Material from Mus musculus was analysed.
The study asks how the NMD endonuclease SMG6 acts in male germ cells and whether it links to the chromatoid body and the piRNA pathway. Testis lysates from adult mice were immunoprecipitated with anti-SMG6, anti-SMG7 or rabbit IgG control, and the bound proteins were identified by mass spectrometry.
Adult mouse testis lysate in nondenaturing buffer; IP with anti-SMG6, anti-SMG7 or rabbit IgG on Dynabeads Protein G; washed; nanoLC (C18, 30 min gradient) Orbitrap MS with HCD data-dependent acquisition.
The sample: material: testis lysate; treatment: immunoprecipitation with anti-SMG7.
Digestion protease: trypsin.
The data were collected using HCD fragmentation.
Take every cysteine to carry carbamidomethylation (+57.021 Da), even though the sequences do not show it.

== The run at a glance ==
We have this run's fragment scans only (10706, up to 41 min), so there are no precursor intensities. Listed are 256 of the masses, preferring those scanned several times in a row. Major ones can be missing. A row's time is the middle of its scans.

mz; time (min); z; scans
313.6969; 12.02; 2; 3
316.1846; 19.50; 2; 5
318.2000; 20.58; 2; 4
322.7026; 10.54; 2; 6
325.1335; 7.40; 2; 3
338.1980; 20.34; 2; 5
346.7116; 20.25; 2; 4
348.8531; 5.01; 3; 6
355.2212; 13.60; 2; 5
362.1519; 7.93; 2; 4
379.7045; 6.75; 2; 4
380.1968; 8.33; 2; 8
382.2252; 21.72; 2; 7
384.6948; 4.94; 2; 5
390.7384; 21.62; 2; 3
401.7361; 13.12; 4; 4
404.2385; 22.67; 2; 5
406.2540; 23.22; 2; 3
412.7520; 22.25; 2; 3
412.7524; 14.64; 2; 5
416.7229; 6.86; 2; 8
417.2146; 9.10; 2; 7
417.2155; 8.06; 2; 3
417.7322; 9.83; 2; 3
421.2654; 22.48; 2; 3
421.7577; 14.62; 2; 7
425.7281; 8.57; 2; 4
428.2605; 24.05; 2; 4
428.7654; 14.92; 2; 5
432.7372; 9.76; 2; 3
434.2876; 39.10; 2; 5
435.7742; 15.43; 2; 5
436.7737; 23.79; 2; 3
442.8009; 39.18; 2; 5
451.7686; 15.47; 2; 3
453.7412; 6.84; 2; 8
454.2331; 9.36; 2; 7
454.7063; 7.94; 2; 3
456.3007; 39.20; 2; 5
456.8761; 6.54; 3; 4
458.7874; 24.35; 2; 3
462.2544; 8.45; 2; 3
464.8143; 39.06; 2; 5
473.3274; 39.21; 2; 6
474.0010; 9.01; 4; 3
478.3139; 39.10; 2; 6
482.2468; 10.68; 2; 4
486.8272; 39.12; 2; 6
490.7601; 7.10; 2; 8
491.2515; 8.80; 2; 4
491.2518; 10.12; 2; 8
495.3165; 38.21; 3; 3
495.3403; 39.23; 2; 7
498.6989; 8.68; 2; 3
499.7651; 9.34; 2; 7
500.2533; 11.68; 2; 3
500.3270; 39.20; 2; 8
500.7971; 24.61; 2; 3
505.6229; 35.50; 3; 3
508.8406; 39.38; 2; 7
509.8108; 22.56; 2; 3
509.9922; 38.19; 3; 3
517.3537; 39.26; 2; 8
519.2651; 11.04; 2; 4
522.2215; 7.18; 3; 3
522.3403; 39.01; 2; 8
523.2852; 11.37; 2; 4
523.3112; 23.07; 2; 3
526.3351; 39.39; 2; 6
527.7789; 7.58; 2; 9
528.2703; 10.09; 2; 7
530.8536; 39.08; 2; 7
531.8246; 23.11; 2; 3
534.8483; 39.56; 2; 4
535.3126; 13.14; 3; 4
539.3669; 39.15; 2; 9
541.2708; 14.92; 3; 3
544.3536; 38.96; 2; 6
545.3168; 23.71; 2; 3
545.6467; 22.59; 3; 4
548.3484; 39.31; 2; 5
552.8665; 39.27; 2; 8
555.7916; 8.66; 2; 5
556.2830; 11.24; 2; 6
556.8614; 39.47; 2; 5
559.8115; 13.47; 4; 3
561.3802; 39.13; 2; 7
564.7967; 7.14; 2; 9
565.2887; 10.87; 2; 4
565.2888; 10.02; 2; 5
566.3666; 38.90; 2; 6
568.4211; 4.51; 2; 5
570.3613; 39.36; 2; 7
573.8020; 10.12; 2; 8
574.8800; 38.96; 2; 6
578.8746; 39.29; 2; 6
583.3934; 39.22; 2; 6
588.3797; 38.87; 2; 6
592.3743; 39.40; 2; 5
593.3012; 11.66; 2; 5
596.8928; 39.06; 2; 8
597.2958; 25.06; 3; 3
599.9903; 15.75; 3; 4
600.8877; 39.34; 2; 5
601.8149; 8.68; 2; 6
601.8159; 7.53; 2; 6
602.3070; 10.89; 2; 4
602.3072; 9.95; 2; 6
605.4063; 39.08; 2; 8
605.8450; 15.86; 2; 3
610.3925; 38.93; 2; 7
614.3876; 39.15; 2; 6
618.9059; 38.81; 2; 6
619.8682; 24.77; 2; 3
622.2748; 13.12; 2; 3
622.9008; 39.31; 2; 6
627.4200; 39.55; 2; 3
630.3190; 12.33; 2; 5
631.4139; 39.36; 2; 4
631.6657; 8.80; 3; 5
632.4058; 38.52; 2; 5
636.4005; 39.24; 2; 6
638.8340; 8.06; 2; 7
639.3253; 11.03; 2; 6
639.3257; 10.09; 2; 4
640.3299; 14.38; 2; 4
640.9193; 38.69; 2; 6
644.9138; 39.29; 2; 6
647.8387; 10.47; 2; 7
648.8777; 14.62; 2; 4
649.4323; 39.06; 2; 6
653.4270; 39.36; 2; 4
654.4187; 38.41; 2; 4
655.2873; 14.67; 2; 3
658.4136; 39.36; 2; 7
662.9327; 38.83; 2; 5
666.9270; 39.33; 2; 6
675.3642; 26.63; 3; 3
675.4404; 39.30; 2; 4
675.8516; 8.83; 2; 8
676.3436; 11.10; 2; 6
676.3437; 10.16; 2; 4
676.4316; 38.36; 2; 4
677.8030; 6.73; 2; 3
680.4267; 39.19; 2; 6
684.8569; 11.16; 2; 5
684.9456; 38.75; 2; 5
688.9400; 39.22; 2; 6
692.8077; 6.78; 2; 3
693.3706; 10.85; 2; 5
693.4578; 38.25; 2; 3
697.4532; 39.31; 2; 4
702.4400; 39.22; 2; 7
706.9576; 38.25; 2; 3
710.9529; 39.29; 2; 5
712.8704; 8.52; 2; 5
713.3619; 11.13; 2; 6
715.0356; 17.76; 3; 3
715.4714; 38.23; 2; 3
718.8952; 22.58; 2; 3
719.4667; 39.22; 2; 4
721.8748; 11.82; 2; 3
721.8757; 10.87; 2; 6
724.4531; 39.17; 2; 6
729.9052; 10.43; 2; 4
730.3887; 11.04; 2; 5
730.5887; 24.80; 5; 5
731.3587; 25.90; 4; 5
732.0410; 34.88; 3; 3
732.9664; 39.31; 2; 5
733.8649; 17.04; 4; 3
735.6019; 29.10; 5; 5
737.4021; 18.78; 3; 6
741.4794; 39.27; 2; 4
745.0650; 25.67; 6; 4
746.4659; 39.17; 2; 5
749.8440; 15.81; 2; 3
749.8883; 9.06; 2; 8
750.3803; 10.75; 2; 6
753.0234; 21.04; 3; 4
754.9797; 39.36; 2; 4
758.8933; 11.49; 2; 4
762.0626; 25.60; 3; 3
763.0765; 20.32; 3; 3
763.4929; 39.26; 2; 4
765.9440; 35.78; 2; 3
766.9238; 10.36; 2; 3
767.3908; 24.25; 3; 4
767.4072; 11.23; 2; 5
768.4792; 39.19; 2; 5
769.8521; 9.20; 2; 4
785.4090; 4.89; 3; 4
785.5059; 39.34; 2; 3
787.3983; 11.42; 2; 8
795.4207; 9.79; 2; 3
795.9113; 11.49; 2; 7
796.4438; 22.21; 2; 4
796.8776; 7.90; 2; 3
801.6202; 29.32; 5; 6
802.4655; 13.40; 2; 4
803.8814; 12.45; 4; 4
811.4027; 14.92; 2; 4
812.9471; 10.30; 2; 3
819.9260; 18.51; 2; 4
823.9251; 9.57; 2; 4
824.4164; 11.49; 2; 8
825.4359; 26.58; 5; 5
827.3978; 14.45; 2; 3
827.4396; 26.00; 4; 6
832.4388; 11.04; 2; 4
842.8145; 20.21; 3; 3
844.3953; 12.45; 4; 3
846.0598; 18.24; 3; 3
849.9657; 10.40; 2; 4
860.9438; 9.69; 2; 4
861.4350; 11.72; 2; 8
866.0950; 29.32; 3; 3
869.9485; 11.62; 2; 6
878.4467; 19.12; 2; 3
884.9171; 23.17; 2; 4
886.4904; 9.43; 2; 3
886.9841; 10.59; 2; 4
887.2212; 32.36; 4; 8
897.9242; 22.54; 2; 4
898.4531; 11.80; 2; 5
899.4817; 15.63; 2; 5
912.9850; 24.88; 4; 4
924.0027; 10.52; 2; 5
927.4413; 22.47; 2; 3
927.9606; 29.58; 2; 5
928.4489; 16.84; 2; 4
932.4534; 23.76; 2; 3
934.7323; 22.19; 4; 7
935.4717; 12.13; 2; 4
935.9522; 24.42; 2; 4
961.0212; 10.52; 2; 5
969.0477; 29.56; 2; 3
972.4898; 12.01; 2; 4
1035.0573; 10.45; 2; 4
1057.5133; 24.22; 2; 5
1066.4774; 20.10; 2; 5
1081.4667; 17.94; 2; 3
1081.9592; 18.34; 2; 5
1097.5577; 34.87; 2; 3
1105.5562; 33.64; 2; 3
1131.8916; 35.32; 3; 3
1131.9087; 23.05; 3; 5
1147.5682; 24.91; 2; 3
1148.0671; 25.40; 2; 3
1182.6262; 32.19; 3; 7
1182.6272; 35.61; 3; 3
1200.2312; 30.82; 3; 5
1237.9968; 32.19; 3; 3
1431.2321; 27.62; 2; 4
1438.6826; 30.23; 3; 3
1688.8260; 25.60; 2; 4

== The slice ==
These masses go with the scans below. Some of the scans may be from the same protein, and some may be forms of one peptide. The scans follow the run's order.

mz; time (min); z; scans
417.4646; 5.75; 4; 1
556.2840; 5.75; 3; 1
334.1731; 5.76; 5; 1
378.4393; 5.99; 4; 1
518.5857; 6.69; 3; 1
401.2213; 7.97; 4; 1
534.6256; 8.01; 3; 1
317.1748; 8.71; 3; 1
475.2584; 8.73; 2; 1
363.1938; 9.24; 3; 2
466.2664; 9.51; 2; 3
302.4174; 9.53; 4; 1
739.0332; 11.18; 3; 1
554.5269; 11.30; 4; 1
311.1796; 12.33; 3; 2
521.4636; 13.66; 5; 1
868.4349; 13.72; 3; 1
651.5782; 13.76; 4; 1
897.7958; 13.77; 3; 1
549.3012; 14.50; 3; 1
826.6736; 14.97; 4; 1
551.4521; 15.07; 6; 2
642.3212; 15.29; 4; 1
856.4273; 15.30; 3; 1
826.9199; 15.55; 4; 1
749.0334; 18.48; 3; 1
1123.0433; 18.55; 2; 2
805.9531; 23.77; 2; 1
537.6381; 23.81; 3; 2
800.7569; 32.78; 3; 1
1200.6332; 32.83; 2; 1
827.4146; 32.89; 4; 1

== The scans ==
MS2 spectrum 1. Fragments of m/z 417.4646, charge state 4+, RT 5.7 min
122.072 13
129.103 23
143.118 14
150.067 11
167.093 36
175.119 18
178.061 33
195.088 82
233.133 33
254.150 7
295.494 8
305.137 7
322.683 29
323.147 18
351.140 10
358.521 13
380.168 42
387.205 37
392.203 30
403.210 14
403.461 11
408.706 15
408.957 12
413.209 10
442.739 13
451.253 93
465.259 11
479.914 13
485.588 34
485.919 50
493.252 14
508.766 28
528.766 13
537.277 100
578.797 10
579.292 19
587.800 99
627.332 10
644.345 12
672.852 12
Labelled peaks:
175.119: y1
322.683: y5++
387.205: y6++
451.253: y7++
508.766: y8++
537.277: y9++
358.521: y9+++
587.800: y10++
392.203: y10+++
644.345: y11++
672.852: y12++
403.210: y14++++
195.088: b2
323.147: b3
380.168: b4
493.252: b5
627.332: y5-NH3
442.739: y7-NH3++
528.766: y9-NH3++
578.797: y10-H2O++
579.292: y10-NH3++
305.137: b3-H2O
167.093: a2
465.259: a5
413.209: p-NH3++++
403.461: y14++++ iso1
Putative IDs:
- GHQGITGDKEGQQRR [99%]
From: Nonsense-mediated mRNA decay factor SMG7 (Smg7, Q5RJH6)

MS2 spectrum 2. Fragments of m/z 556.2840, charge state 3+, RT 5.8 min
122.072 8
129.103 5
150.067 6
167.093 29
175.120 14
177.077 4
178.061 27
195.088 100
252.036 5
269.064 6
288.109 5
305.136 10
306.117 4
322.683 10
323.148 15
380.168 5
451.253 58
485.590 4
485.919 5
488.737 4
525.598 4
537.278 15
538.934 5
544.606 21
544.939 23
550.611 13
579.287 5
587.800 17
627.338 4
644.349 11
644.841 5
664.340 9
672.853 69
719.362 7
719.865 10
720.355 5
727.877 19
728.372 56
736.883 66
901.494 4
Same neutral mass as scan 1, at another charge and at about the same time. The peaks in common include scan 1's b3, b4, y1, y5++, y7++, y9++, y10++ and y12++.
Labelled peaks:
175.120: y1
322.683: y5++
901.494: y7
451.253: y7++
537.278: y9++
587.800: y10++
672.853: y12++
736.883: y13++
195.088: b2
323.148: b3
380.168: b4
627.338: y5-NH3
579.287: y10-NH3++
664.340: y12-NH3++
727.877: y13-H2O++
728.372: y13-NH3++
177.077: b2-H2O
305.136: b3-H2O
306.117: b3-NH3
167.093: a2
550.611: p-NH3+++
Putative IDs:
- GHQGITGDKEGQQRR [99%]
From: Nonsense-mediated mRNA decay factor SMG7 (Smg7, Q5RJH6)

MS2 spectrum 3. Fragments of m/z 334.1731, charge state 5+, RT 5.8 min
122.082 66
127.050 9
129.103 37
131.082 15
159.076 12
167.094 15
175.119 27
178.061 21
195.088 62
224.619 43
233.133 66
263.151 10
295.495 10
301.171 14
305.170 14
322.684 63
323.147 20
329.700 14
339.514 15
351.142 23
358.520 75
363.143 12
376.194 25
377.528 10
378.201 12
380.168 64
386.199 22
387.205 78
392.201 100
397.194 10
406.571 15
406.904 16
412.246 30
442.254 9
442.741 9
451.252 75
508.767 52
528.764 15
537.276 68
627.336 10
The same neutral mass as scan 1, at another charge and at about the same time. Shared peaks include scan 1's y1, y5++, y6++, y7++, y8++, y9++, y9+++ and y10+++.
Labelled peaks:
175.119: y1
322.684: y5++
387.205: y6++
451.252: y7++
301.171: y7+++
508.767: y8++
339.514: y8+++
537.276: y9++
358.520: y9+++
392.201: y10+++
195.088: b2
323.147: b3
380.168: b4
442.254: y3-NH3
627.336: y5-NH3
378.201: y6-H2O++
442.741: y7-NH3++
528.764: y9-NH3++
363.143: b4-NH3
167.094: a2
131.082: internal-TG-CO
159.076: internal-TG
Putative IDs:
- GHQGITGDKEGQQRR [99%]
From: Nonsense-mediated mRNA decay factor SMG7 (Smg7, Q5RJH6)

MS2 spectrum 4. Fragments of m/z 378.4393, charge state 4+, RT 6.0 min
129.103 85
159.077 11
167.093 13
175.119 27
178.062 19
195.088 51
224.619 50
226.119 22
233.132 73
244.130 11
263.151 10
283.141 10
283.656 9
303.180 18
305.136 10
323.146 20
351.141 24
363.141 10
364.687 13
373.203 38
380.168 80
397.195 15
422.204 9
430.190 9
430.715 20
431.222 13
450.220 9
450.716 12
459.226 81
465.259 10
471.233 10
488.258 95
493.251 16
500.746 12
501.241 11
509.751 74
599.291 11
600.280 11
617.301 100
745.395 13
Compared with scan 3, the neutral mass is about 156.10 Da lighter. The peaks in common include scan 3's b2, b3, b4 and y1. Moved by the same mass, divided by the ion's charge: scan 3's y7++ to 373.203 (y6++ here), y8++ to 430.715 (y7++ here), y9++ to 459.226 (y8++ here).
Labelled peaks:
175.119: y1
303.180: y2
488.258: y4
617.301: y5
745.395: y6
373.203: y6++
430.715: y7++
459.226: y8++
509.751: y9++
195.088: b2
323.146: b3
380.168: b4
493.251: b5
471.233: y4-NH3
599.291: y5-H2O
600.280: y5-NH3
364.687: y6-NH3++
422.204: y7-NH3++
450.220: y8-H2O++
450.716: y8-NH3++
500.746: y9-H2O++
501.241: y9-NH3++
305.136: b3-H2O
363.141: b4-NH3
167.093: a2
465.259: a5
159.077: internal-TG
244.130: internal-DK
Putative IDs:
- GHQGITGDKEGQQR [99%]
From: Nonsense-mediated mRNA decay factor SMG7 (Smg7, Q5RJH6)

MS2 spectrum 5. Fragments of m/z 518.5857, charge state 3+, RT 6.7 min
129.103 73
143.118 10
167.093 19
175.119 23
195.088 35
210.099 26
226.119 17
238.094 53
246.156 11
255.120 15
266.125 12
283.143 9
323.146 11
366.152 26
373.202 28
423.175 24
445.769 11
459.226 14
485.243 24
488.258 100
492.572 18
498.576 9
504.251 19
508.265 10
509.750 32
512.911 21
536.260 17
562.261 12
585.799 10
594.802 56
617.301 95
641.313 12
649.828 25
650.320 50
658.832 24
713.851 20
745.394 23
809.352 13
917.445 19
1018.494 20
Compared with scan 4, this peptide measures about 43.01 Da heavier. Recurring here: that scan's y1, y4, y5, y6, y6++, y8++ and y9++. Moved by the same mass: that scan's b2 to 238.094, b3 to 366.152, b4 to 423.175, b5 to 536.260.
Labelled peaks:
175.119: y1
488.258: y4
617.301: y5
745.394: y6
373.202: y6++
917.445: y8
459.226: y8++
1018.494: y9
509.750: y9++
594.802: y11++
658.832: y12++
485.243: y13+++
238.094: b2
366.152: b3
423.175: b4
536.260: b5
809.352: b8
562.261: b11++
585.799: y11-H2O++
649.828: y12-H2O++
650.320: y12-NH3++
210.099: a2
508.265: a5
512.911: p-NH3+++
266.125: internal-HQ
323.146: internal-HQG
Putative IDs:
- (+43.01)-GHQGITGDKEGQQR [85%]
- other [15%]
From: Nonsense-mediated mRNA decay factor SMG7 (Smg7, Q5RJH6)

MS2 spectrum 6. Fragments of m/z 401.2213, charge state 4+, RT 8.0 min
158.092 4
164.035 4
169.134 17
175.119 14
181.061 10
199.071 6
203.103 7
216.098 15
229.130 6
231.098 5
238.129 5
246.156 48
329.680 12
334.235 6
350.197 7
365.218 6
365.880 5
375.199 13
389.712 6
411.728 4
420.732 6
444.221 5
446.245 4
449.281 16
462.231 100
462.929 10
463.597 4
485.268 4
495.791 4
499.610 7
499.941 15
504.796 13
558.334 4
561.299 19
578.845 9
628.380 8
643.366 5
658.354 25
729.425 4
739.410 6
Labelled peaks:
175.119: y1
246.156: y2
375.199: y3
462.231: y4
561.299: y5
658.354: y6
329.680: y6++
578.845: y10++
643.366: y11++
462.929: y12+++
216.098: b2
158.092: y1-NH3
229.130: y2-NH3
444.221: y4-H2O
199.071: b2-NH3
203.103: internal-TE-CO
231.098: internal-TE
Putative IDs:
- SQTELRKTPVSEAR [99%]
From: Nonsense-mediated mRNA decay factor SMG7 (Smg7, Q5RJH6)

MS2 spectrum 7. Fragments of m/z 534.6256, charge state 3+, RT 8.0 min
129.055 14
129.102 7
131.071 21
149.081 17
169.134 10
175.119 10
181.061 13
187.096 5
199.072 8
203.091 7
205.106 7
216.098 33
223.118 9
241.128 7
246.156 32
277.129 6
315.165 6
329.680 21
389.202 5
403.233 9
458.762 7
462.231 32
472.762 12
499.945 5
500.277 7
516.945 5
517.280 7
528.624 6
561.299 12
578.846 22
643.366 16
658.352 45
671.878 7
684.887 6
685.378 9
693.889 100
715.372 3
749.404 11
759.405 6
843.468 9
The same neutral mass as scan 6, in a different charge state and at about the same time. Shared peaks include scan 6's y1, y2, y4, y5, y6, y6++, y10++ and y11++.
Labelled peaks:
175.119: y1
246.156: y2
462.231: y4
561.299: y5
658.352: y6
329.680: y6++
759.405: y7
578.846: y10++
643.366: y11++
693.889: y12++
216.098: b2
715.372: b6
843.468: b7
472.762: b8++
684.887: y12-H2O++
685.378: y12-NH3++
749.404: y13-NH3++
199.072: b2-NH3
528.624: p-H2O+++
Putative IDs:
- SQTELRKTPVSEAR [99%]
From: Nonsense-mediated mRNA decay factor SMG7 (Smg7, Q5RJH6)

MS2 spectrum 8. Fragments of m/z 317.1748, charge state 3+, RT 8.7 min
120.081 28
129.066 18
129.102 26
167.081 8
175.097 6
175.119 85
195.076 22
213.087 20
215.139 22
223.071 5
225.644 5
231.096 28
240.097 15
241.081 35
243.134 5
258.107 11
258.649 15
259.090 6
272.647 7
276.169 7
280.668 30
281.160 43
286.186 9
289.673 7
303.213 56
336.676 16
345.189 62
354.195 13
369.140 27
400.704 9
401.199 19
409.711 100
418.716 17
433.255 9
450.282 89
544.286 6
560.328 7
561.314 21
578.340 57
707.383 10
Labelled peaks:
175.119: y1
303.213: y2
450.282: y3
225.644: y3++
578.340: y4
289.673: y4++
707.383: y5
354.195: y5++
418.716: y6++
243.134: b2
286.186: y2-NH3
433.255: y3-NH3
560.328: y4-H2O
561.314: y4-NH3
281.160: y4-NH3++
345.189: y5-H2O++
409.711: y6-H2O++
215.139: a2
231.096: internal-EE-CO
240.097: internal-EQ-H2O
241.081: internal-EE-H2O
258.107: internal-EQ
259.090: internal-EE
276.169: internal-FK
120.081: immonium F
Putative IDs:
- LEEQFKR [99%]
From: Nonsense-mediated mRNA decay factor SMG7 (Smg7, Q5RJH6)

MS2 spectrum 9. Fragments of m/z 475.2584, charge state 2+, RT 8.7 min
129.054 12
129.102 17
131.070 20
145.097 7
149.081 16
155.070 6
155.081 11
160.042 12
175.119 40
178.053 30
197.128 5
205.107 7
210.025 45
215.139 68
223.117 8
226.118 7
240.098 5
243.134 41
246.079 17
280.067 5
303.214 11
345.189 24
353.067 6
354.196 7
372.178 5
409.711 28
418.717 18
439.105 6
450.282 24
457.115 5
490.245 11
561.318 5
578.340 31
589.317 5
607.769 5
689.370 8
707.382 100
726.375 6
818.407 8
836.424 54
Same neutral mass as scan 8, at another charge and at about the same time. The peaks in common include scan 8's b2, y1, y2, y3, y4, y5, y5++ and y6++.
Labelled peaks:
175.119: y1
303.214: y2
450.282: y3
578.340: y4
707.382: y5
354.196: y5++
836.424: y6
418.717: y6++
243.134: b2
372.178: b3
561.318: y4-NH3
689.370: y5-H2O
345.189: y5-H2O++
818.407: y6-H2O
409.711: y6-H2O++
215.139: a2
Putative IDs:
- LEEQFKR [99%]
From: Nonsense-mediated mRNA decay factor SMG7 (Smg7, Q5RJH6)

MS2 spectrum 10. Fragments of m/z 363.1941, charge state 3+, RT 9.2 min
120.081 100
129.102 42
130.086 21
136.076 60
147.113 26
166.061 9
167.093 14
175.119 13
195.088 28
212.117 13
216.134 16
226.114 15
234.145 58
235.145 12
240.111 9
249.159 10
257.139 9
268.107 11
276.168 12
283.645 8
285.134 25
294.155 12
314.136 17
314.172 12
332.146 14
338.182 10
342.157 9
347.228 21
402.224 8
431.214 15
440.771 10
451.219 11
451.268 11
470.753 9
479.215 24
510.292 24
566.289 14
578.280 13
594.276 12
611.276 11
Labelled peaks:
147.113: y1
234.145: y2
347.228: y3
510.292: y4
402.224: y7++
470.753: y8++
314.172: y8+++
285.134: b2
342.157: b3
479.215: b4
240.111: b4++
578.280: b5
129.102: y1-H2O
130.086: y1-NH3
216.134: y2-H2O
257.139: a2
451.219: a4
167.093: internal-HG-CO
195.088: internal-HG
294.155: internal-GHV
332.146: internal-HGH
431.214: internal-HGHV
120.081: immonium F
136.076: immonium Y
Putative IDs:
- FHGHVYLSK [99%]
From: Nonsense-mediated mRNA decay factor SMG7 (Smg7, Q5RJH6)

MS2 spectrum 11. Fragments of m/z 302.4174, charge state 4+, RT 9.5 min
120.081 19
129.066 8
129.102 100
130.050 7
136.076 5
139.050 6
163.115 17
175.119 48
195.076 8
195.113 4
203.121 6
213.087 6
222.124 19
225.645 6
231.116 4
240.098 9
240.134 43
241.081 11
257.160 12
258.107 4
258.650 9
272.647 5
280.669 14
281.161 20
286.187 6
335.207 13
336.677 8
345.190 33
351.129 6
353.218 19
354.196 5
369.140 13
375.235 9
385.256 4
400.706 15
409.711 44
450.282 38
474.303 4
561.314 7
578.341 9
Compared with scan 8, the neutral mass is about 257.14 Da heavier. The peaks in common include that scan's y1, y3, y3++, y4 and y5++.
Labelled peaks:
175.119: y1
450.282: y3
225.645: y3++
578.341: y4
354.196: y5++
286.187: y2-NH3
561.314: y4-NH3
281.161: y4-NH3++
345.190: y5-H2O++
409.711: y6-H2O++
240.134: b2-H2O
353.218: b3-H2O
240.098: internal-EQ-H2O
258.107: internal-EQ
120.081: immonium F
Putative IDs:
- EKLEEQFKR [99%]
From: Nonsense-mediated mRNA decay factor SMG7 (Smg7, Q5RJH6)

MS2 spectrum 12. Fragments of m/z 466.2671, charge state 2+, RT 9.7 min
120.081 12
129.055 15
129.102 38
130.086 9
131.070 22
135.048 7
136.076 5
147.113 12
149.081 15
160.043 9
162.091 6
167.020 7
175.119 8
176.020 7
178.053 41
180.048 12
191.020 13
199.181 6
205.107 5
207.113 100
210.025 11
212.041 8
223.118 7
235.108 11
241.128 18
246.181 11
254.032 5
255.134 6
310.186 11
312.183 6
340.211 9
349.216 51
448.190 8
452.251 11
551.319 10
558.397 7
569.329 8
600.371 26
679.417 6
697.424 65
Labelled peaks:
147.113: y1
246.181: y2
600.371: y5
697.424: y6
349.216: y6++
235.108: b2
129.102: y1-H2O
130.086: y1-NH3
679.417: y6-H2O
340.211: y6-H2O++
207.113: a2
452.251: internal-PPKE
551.319: internal-PPKEV
120.081: immonium F
Putative IDs:
- SFPPKEVK [95%]
From: Nonsense-mediated mRNA decay factor SMG7 (Smg7, Q5RJH6)

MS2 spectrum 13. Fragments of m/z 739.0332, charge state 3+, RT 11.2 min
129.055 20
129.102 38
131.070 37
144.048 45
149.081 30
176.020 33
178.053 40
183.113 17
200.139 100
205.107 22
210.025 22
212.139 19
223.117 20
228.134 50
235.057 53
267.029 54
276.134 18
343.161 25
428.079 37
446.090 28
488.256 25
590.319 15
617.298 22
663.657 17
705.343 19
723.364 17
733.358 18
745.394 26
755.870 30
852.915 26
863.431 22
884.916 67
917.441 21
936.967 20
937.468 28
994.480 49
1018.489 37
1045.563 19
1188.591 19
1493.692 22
Against scan 4, this peptide measures about 704.35 Da heavier. The peaks in common include that scan's y4, y5 and y6.
Labelled peaks:
488.256: y4
617.298: y5
745.394: y6
917.441: y8
1018.489: y9
1188.591: y11
755.870: y14++
863.431: y16++
936.967: y17++
994.480: y18++
228.134: b2
343.161: b3
1493.692: y14-NH3
200.139: a2
733.358: p-NH3+++
937.468: y17++ iso1
Putative IDs:
- NLDFSKGHQGITGDKEGQQR [99%]
From: Nonsense-mediated mRNA decay factor SMG7 (Smg7, Q5RJH6)

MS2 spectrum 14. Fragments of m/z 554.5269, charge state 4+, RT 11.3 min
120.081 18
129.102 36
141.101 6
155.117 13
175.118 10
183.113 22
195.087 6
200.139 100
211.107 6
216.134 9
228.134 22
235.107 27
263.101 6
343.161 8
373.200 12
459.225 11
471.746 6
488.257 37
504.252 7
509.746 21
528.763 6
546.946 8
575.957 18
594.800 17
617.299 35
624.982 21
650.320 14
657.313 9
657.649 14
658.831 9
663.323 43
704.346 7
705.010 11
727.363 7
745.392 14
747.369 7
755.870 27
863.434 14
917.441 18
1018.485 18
Same neutral mass as scan 13, in a different charge state and at about the same time. Recurring here: that scan's b3, y4, y5, y6, y8, y9, y14++ and y16++.
Labelled peaks:
175.118: y1
488.257: y4
617.299: y5
745.392: y6
373.200: y6++
917.441: y8
459.225: y8++
1018.485: y9
509.746: y9++
594.800: y11++
658.831: y12++
727.363: y13++
755.870: y14++
504.252: y14+++
546.946: y15+++
863.434: y16++
575.957: y16+++
624.982: y17+++
663.323: y18+++
228.134: b2
343.161: b3
650.320: y12-NH3++
211.107: b2-NH3
200.139: a2
195.087: internal-GH
216.134: internal-SK
235.107: internal-FS
263.101: internal-DF
120.081: immonium F
Putative IDs:
- NLDFSKGHQGITGDKEGQQR [99%]
From: Nonsense-mediated mRNA decay factor SMG7 (Smg7, Q5RJH6)

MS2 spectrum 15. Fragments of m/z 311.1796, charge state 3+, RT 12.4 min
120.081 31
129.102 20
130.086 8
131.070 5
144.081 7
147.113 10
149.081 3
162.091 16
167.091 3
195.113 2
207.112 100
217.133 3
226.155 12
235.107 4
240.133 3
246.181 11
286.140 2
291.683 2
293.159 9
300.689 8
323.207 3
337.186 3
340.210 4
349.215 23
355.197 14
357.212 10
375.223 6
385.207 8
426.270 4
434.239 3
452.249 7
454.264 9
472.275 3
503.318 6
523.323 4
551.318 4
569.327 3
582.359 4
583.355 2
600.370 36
Same neutral mass as scan 12, in a different charge state, but 3 min later. Recurring here: that scan's b2, y1, y2, y5 and y6++.
Labelled peaks:
147.113: y1
246.181: y2
375.223: y3
503.318: y4
600.370: y5
300.689: y5++
349.215: y6++
235.107: b2
129.102: y1-H2O
130.086: y1-NH3
357.212: y3-H2O
582.359: y5-H2O
291.683: y5-H2O++
340.210: y6-H2O++
207.112: a2
195.113: internal-PP
226.155: internal-PK
323.207: internal-PPK
337.186: internal-PKE-H2O
355.197: internal-PKE
452.249: internal-PPKE
454.264: internal-PKEV
551.318: internal-PPKEV
120.081: immonium F
Putative IDs:
- SFPPKEVK [99%]
From: Nonsense-mediated mRNA decay factor SMG7 (Smg7, Q5RJH6)

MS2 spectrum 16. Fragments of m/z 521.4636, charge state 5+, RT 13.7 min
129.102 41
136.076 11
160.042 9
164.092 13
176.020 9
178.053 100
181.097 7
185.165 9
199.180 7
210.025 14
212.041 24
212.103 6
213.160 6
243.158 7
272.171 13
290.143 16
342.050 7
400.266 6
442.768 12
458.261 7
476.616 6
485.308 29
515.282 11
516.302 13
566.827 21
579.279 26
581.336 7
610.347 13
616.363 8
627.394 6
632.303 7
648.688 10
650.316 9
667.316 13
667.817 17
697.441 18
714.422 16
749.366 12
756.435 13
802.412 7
Labelled peaks:
272.171: y2
400.266: y3
627.394: y5
756.435: y6
442.768: y7++
516.302: y8++
566.827: y9++
616.363: y10++
714.422: y12++
476.616: y12+++
581.336: y15+++
610.347: y16+++
648.688: y17+++
212.103: b2
Putative IDs:
- NPSNSCDSGEKPVVTFKENIKPR [99%]
From: Nonsense-mediated mRNA decay factor SMG7 (Smg7, Q5RJH6)

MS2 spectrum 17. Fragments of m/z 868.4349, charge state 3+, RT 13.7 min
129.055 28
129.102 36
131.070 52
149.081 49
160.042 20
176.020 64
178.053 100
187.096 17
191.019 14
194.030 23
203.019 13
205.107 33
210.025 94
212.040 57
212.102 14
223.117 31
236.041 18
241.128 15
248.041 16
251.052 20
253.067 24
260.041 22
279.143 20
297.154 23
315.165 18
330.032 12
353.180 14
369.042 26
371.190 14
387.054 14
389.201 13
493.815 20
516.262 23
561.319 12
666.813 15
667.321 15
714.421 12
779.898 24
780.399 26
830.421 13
Labelled peaks:
714.421: y12++
830.421: y22+++
212.102: b2
Putative IDs:
- NPSNSCDSGEKPVVTFKENIKPR [60%]
- other [40%]
From: Nonsense-mediated mRNA decay factor SMG7 (Smg7, Q5RJH6), if the peptide is right

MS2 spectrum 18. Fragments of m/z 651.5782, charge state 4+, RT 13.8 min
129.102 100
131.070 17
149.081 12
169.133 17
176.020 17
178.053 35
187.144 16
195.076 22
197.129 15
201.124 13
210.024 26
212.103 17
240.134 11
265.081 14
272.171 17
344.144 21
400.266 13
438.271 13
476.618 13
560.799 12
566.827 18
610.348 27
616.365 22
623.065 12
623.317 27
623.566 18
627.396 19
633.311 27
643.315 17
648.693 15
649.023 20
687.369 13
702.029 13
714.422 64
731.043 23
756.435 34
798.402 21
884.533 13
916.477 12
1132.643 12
Same neutral mass as scan 16, in a different charge state and at about the same time. Shared peaks include scan 16's y5, y6, y9++, y10++, y12++, y12+++, y16+++ and y17+++.
Labelled peaks:
272.171: y2
400.266: y3
627.396: y5
756.435: y6
884.533: y7
1132.643: y9
566.827: y9++
616.365: y10++
714.422: y12++
476.618: y12+++
610.348: y16+++
648.693: y17+++
702.029: y18+++
731.043: y19+++
623.065: y22++++
212.103: b2
195.076: b2-NH3
169.133: internal-PV-CO
197.129: internal-PV
201.124: internal-VT
623.317: y22++++ iso1
623.566: y22++++ iso2
649.023: y17+++ iso1
Putative IDs:
- NPSNSCDSGEKPVVTFKENIKPR [99%]
From: Nonsense-mediated mRNA decay factor SMG7 (Smg7, Q5RJH6)

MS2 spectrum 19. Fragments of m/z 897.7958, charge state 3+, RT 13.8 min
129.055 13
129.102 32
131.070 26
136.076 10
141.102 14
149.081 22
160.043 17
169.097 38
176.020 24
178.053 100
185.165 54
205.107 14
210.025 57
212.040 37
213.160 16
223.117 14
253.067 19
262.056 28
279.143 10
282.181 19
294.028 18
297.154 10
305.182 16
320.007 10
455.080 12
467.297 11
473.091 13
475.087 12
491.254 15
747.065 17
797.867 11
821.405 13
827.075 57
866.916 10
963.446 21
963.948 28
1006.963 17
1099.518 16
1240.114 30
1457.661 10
Labelled peaks:
305.182: y3
1457.661: y13
797.867: y14++
963.446: y17++
1006.963: y18++
1099.518: y20++
1240.114: y23++
827.075: y23+++
213.160: b2
129.102: y1-H2O
185.165: a2
282.181: internal-IPA
467.297: internal-PALGK
136.076: immonium Y
963.948: y17++ iso1
Putative IDs:
- VIPALGKSPPHHSGFQQYQQADASK [90%]
From: Nonsense-mediated mRNA decay factor SMG7 (Smg7, Q5RJH6)

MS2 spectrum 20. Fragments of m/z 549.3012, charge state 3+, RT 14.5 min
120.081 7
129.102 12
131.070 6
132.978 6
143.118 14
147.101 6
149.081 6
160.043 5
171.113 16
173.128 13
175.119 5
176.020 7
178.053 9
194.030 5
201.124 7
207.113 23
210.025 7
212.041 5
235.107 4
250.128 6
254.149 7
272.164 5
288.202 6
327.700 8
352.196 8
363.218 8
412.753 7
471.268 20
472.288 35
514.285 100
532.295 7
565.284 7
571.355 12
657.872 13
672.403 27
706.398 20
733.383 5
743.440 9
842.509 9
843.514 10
Relative to scan 15, this peptide measures about 714.36 Da heavier. The peaks in common include that scan's b2. Shifted by that mass, divided by the ion's charge: that scan's y5++ to 657.872 (y11++ here), y6++ to 706.398 (y12++ here).
Labelled peaks:
175.119: y1
288.202: y2
733.383: y6
657.872: y11++
706.398: y12++
471.268: y12+++
235.107: b2
207.113: a2
120.081: immonium F
Putative IDs:
- SFPPKEVKSQTELR [90%]
From: Nonsense-mediated mRNA decay factor SMG7 (Smg7, Q5RJH6)

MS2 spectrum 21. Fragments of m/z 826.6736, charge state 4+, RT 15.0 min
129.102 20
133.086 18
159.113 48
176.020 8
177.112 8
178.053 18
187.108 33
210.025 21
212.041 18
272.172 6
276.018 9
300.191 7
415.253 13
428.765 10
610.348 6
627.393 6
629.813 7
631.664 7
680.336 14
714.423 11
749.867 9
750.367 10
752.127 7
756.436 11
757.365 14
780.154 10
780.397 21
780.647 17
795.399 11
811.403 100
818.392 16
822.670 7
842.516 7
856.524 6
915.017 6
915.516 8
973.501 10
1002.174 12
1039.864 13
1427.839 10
Against scan 18, the neutral mass is about 700.38 Da heavier. Shared peaks include that scan's y2, y5, y6, y12++ and y16+++.
Labelled peaks:
272.172: y2
627.393: y5
756.436: y6
1427.839: y12
714.423: y12++
915.017: y16++
610.348: y16+++
1002.174: y27+++
1039.864: y28+++
780.154: y28++++
187.108: b2
300.191: b3
159.113: a2
915.516: y16++ iso1
Putative IDs:
- SVLSTGRNPSNSCDSGEKPVVTFKENIKPR [60%]
- other [40%]
From: Nonsense-mediated mRNA decay factor SMG7 (Smg7, Q5RJH6), if the peptide is right

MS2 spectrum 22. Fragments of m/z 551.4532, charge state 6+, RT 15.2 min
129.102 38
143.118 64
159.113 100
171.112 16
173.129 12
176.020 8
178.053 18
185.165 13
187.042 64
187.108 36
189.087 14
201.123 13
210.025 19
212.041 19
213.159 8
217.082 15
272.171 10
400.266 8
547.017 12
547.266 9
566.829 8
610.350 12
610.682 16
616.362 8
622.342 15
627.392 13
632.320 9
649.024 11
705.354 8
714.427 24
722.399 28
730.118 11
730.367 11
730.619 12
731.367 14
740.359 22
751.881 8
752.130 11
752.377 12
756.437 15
Relative to scan 18, this peptide measures about 700.39 Da heavier. Shared peaks include that scan's y2, y3, y5, y6, y9++, y10++, y12++ and y16+++.
Labelled peaks:
272.171: y2
400.266: y3
627.392: y5
756.437: y6
566.829: y9++
616.362: y10++
714.427: y12++
610.350: y16+++
187.108: b2
159.113: a2
610.682: y16+++ iso1
Putative IDs:
- SVLSTGRNPSNSCDSGEKPVVTFKENIKPR [90%]
From: Nonsense-mediated mRNA decay factor SMG7 (Smg7, Q5RJH6)

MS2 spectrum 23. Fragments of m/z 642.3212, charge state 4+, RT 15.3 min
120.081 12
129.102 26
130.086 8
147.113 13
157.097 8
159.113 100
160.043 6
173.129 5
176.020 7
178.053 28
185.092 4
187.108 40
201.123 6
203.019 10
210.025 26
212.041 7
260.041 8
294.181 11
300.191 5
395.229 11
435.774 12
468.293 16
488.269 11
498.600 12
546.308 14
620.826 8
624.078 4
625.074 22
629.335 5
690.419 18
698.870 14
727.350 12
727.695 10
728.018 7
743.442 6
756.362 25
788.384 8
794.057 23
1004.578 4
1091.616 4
Labelled peaks:
147.113: y1
294.181: y2
395.229: y3
690.419: y6
1004.578: y9
1091.616: y10
546.308: y10++
727.350: y13++
756.362: y21+++
794.057: y22+++
187.108: b2
300.191: b3
488.269: b5
129.102: y1-H2O
130.086: y1-NH3
159.113: a2
157.097: internal-PS-CO
173.129: internal-LS-CO
185.092: internal-PS
201.123: internal-LS
120.081: immonium F
Putative IDs:
- SVLSTGRNPSNSCDSGEKPVVTFK [90%]
From: Nonsense-mediated mRNA decay factor SMG7 (Smg7, Q5RJH6)

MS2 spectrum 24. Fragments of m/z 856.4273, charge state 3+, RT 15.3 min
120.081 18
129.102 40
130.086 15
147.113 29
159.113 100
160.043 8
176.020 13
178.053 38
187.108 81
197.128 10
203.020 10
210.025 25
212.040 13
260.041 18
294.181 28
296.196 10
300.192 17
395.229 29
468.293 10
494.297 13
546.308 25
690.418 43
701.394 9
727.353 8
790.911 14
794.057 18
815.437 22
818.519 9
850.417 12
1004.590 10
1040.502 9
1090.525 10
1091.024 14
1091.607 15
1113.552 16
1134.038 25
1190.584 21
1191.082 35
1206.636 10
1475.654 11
Labelled peaks:
147.113: y1
294.181: y2
395.229: y3
494.297: y4
690.418: y6
818.519: y7
1091.607: y10
546.308: y10++
1206.636: y11
727.353: y13++
1090.525: y20++
1134.038: y21++
1190.584: y22++
794.057: y22+++
187.108: b2
300.192: b3
701.394: b7
815.437: b8
1475.654: b14
129.102: y1-H2O
130.086: y1-NH3
159.113: a2
850.417: p-NH3+++
197.128: internal-PV
296.196: internal-PVV
120.081: immonium F
1091.024: y20++ iso1
1191.082: y22++ iso1
Putative IDs:
- SVLSTGRNPSNSCDSGEKPVVTFK as its M+1 isotope [99%]
From: Nonsense-mediated mRNA decay factor SMG7 (Smg7, Q5RJH6)

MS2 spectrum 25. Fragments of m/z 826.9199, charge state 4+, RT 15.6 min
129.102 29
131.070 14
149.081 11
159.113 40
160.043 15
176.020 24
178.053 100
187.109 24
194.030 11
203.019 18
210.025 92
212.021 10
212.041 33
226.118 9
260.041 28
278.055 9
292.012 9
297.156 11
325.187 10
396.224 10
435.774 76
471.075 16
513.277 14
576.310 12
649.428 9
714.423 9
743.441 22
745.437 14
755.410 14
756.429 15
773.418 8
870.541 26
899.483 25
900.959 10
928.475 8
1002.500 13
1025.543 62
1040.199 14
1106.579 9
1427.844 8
Labelled peaks:
756.429: y6
1427.844: y12
714.423: y12++
1002.500: y27+++
1040.199: y28+++
187.109: b2
159.113: a2
Putative IDs:
- SVLSTGRNPSN(+0.98)SCDSGEKPVVTFKENIKPR [20%]
- SVLSTGRN(+0.98)PSNSCDSGEKPVVTFKENIKPR [20%]
- SVLSTGRNPSNSCDSGEKPVVTFKENIKPR as its M+1 isotope [15%]
- other [45%]
From: Nonsense-mediated mRNA decay factor SMG7 (Smg7, Q5RJH6), if the peptide is right

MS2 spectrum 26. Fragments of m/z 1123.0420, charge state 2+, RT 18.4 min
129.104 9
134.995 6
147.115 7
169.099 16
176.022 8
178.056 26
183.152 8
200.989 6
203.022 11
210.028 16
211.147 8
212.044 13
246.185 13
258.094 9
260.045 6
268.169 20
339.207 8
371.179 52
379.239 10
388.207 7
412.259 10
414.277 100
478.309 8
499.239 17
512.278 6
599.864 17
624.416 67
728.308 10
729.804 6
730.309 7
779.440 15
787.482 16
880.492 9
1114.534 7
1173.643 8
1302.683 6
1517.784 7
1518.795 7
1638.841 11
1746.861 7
Labelled peaks:
147.115: y1
246.185: y2
414.277: y4
624.416: y6
787.482: y7
1173.643: y11
1302.683: y12
1517.784: y14
1746.861: y16
258.094: b2
371.179: b3
499.239: b4
728.308: b6
129.104: y1-H2O
1114.534: p-NH3++
169.099: internal-PA
183.152: internal-PL-CO
211.147: internal-PL
268.169: internal-PAV
339.207: internal-PLQ
379.239: internal-PLPA
478.309: internal-PLPAV
1518.795: y14 iso1
Putative IDs:
- CPLQNDSQESNNAYPLPAVK [99%]
From: Nonsense-mediated mRNA decay factor SMG7 (Smg7, Q5RJH6)

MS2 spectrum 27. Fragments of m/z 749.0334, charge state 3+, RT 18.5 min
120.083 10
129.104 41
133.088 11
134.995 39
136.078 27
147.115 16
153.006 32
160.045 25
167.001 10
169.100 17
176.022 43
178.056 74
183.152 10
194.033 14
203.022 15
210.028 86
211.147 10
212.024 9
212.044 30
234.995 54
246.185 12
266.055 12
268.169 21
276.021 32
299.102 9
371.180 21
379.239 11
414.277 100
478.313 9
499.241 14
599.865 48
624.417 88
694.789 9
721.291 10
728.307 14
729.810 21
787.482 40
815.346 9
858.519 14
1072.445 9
The same neutral mass as scan 26, in a different charge state and at about the same time. Recurring here: scan 26's b3, b4, b6, y1, y2, y4, y6 and y7.
Labelled peaks:
147.115: y1
246.185: y2
414.277: y4
624.417: y6
787.482: y7
858.519: y8
371.180: b3
499.241: b4
728.307: b6
815.346: b7
1072.445: b9
129.104: y1-H2O
268.169: internal-PAV
379.239: internal-PLPA
136.078: immonium Y
Putative IDs:
- CPLQNDSQESNNAYPLPAVK [90%]
From: Nonsense-mediated mRNA decay factor SMG7 (Smg7, Q5RJH6)

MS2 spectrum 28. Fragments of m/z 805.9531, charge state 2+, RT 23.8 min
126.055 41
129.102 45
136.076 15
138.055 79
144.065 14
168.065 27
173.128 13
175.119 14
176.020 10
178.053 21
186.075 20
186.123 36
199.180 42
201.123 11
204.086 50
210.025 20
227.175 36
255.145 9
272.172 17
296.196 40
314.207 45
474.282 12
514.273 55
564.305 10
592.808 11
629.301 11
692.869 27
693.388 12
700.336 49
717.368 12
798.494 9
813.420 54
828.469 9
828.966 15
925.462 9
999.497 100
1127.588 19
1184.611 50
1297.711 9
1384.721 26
Labelled peaks:
175.119: y1
272.172: y2
514.273: y4
629.301: y5
700.336: y6
813.420: y7
999.497: y8
1127.588: y9
564.305: y9++
1184.611: y10
592.808: y10++
1297.711: y11
1384.721: y12
692.869: y12++
227.175: b2
314.207: b3
798.494: b7
255.145: y2-NH3
296.196: b3-H2O
199.180: a2
173.128: internal-IS-CO
186.123: internal-GK
201.123: internal-IS
Putative IDs:
- LISIGKWIADNQPR [99%]
From: Nonsense-mediated mRNA decay factor SMG7 (Smg7, Q5RJH6)

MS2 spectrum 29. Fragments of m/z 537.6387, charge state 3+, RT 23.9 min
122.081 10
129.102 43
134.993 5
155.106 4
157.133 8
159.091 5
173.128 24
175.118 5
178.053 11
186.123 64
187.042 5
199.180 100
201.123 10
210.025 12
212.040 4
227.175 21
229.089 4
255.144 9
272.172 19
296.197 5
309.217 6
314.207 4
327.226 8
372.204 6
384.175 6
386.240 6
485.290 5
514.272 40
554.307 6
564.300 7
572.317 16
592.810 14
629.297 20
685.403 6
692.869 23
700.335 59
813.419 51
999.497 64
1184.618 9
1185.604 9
Same neutral mass as scan 28, at another charge and at about the same time. Shared peaks include that scan's y5, y6, y7, y8, y9++, y10, y10++ and y12++.
Labelled peaks:
175.118: y1
272.172: y2
514.272: y4
629.297: y5
700.335: y6
813.419: y7
999.497: y8
564.300: y9++
1184.618: y10
592.810: y10++
692.869: y12++
227.175: b2
314.207: b3
255.144: y2-NH3
296.197: b3-H2O
199.180: a2
173.128: internal-IS-CO
186.123: internal-GK
201.123: internal-IS
372.204: internal-GKW
386.240: internal-SIGK
159.091: immonium W
Putative IDs:
- LISIGKWIADNQPR [99%]
From: Nonsense-mediated mRNA decay factor SMG7 (Smg7, Q5RJH6)

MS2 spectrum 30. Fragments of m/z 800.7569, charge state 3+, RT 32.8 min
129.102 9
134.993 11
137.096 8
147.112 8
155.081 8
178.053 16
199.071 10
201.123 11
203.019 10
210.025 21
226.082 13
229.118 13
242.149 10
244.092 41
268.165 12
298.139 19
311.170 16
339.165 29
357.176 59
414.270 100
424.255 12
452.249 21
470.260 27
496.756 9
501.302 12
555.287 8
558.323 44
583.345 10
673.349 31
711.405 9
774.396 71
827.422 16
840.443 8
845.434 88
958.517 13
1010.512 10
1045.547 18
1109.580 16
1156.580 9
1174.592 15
Labelled peaks:
147.112: y1
414.270: y4
501.302: y5
558.323: y6
673.349: y7
774.396: y8
845.434: y9
958.517: y10
1045.547: y11
1174.592: y12
244.092: b2
357.176: b3
470.260: b4
583.345: b5
711.405: b6
840.443: b7
129.102: y1-H2O
242.149: y5-H2O++
827.422: y9-H2O
1156.580: y12-H2O
226.082: b2-H2O
339.165: b3-H2O
452.249: b4-H2O
1010.512: b9-H2O
1109.580: b10-H2O
155.081: internal-PG
201.123: internal-SL
229.118: internal-VE
268.165: internal-PGL
Putative IDs:
- ENLILQETSVVESLATDGSPGLK [99%]
From: Nonsense-mediated mRNA decay factor SMG7 (Smg7, Q5RJH6)

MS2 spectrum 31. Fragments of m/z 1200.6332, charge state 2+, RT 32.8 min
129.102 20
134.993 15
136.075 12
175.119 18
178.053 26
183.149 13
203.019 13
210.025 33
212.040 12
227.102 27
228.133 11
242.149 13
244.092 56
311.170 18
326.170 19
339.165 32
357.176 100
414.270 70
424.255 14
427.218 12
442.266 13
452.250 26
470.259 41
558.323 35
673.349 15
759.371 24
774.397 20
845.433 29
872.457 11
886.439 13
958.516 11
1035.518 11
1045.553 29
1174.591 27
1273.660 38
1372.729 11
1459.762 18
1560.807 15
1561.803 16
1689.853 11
The same neutral mass as scan 30, at another charge and at about the same time. Shared peaks include scan 30's y4, y6, y7, y8, y9, y10, y11 and y12.
Labelled peaks:
414.270: y4
558.323: y6
673.349: y7
774.397: y8
845.433: y9
958.516: y10
1045.553: y11
1174.591: y12
1273.660: y13
1372.729: y14
1459.762: y15
1560.807: y16
1689.853: y17
244.092: b2
357.176: b3
470.259: b4
129.102: y1-H2O
339.165: b3-H2O
452.250: b4-H2O
442.266: a4
228.133: internal-NL
242.149: internal-LQ
1561.803: y16 iso1
Putative IDs:
- ENLILQETSVVESLATDGSPGLK [99%]
From: Nonsense-mediated mRNA decay factor SMG7 (Smg7, Q5RJH6)

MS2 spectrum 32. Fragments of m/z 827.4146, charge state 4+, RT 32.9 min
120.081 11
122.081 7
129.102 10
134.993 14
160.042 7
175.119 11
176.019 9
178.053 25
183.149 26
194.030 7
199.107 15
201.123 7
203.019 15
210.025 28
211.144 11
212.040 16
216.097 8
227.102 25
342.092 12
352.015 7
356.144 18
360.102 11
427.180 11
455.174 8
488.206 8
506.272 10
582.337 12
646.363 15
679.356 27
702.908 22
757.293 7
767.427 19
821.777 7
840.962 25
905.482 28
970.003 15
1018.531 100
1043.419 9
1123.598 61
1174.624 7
Labelled peaks:
175.119: y1
506.272: y4
582.337: y10++
646.363: y11++
702.908: y12++
767.427: y13++
840.962: y14++
905.482: y15++
970.003: y16++
1018.531: y17++
679.356: y17+++
1123.598: y19++
360.102: b3
342.092: b3-H2O
455.174: b4-H2O
757.293: b7-H2O
1043.419: b10-H2O
183.149: internal-PL-CO
199.107: internal-TP
201.123: internal-LS
211.144: internal-PL
216.097: internal-NT
227.102: internal-PE
356.144: internal-PEE
120.081: immonium F
Putative IDs:
- EDDLSNTNATPLPEEFELQGFLALRPSFR [90%]
From: Nonsense-mediated mRNA decay factor SMG7 (Smg7, Q5RJH6)

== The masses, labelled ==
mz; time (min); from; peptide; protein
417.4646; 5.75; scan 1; GHQGITGDKEGQQRR; Smg7
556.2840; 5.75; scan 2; GHQGITGDKEGQQRR; Smg7
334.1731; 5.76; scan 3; GHQGITGDKEGQQRR; Smg7
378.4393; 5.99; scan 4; GHQGITGDKEGQQR; Smg7
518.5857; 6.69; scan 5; (+43.01)-GHQGITGDKEGQQR; Smg7
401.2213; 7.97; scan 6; SQTELRKTPVSEAR; Smg7
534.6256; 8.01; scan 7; SQTELRKTPVSEAR; Smg7
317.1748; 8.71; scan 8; LEEQFKR; Smg7
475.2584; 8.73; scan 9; LEEQFKR; Smg7
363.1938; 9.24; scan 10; FHGHVYLSK; Smg7
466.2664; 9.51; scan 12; SFPPKEVK; Smg7
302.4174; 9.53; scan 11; EKLEEQFKR; Smg7
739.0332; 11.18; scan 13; NLDFSKGHQGITGDKEGQQR; Smg7
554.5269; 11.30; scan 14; NLDFSKGHQGITGDKEGQQR; Smg7
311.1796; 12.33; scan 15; SFPPKEVK; Smg7
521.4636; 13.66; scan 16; NPSNSCDSGEKPVVTFKENIKPR; Smg7
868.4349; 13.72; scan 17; NPSNSCDSGEKPVVTFKENIKPR (uncertain); Smg7, if the peptide is right
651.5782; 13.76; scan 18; NPSNSCDSGEKPVVTFKENIKPR; Smg7
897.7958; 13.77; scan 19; VIPALGKSPPHHSGFQQYQQADASK; Smg7
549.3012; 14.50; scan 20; SFPPKEVKSQTELR; Smg7
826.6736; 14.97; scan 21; SVLSTGRNPSNSCDSGEKPVVTFKENIKPR (uncertain); Smg7, if the peptide is right
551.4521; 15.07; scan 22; SVLSTGRNPSNSCDSGEKPVVTFKENIKPR; Smg7
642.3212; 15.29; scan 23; SVLSTGRNPSNSCDSGEKPVVTFK; Smg7
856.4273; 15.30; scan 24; SVLSTGRNPSNSCDSGEKPVVTFK as its M+1 isotope; Smg7
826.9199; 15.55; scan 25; SVLSTGRNPSN(+0.98)SCDSGEKPVVTFKENIKPR (only a guess); Smg7, if the peptide is right
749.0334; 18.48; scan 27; CPLQNDSQESNNAYPLPAVK; Smg7
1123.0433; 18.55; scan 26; CPLQNDSQESNNAYPLPAVK; Smg7
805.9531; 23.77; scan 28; LISIGKWIADNQPR; Smg7
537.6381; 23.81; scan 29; LISIGKWIADNQPR; Smg7
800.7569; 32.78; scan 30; ENLILQETSVVESLATDGSPGLK; Smg7
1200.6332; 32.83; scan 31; ENLILQETSVVESLATDGSPGLK; Smg7
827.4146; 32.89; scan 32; EDDLSNTNATPLPEEFELQGFLALRPSFR; Smg7

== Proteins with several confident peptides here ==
- Scans 1, 2, 3, 4, 5, 6, 7, 8, 9, 10, 11, 12, 13, 14, 15, 16, 18, 19, 20, 22, 23, 24, 26, 27, 28, 29, 30, 31 and 32: 17 peptides of Nonsense-mediated mRNA decay factor SMG7 (Smg7, Q5RJH6). These scans cover residues 256-264, 274-282, 345-364, 403-452, 458-471, 501-553, 560-581 and 725-749 of its 1138 residues. Scans 17, 21 and 25 may belong here too.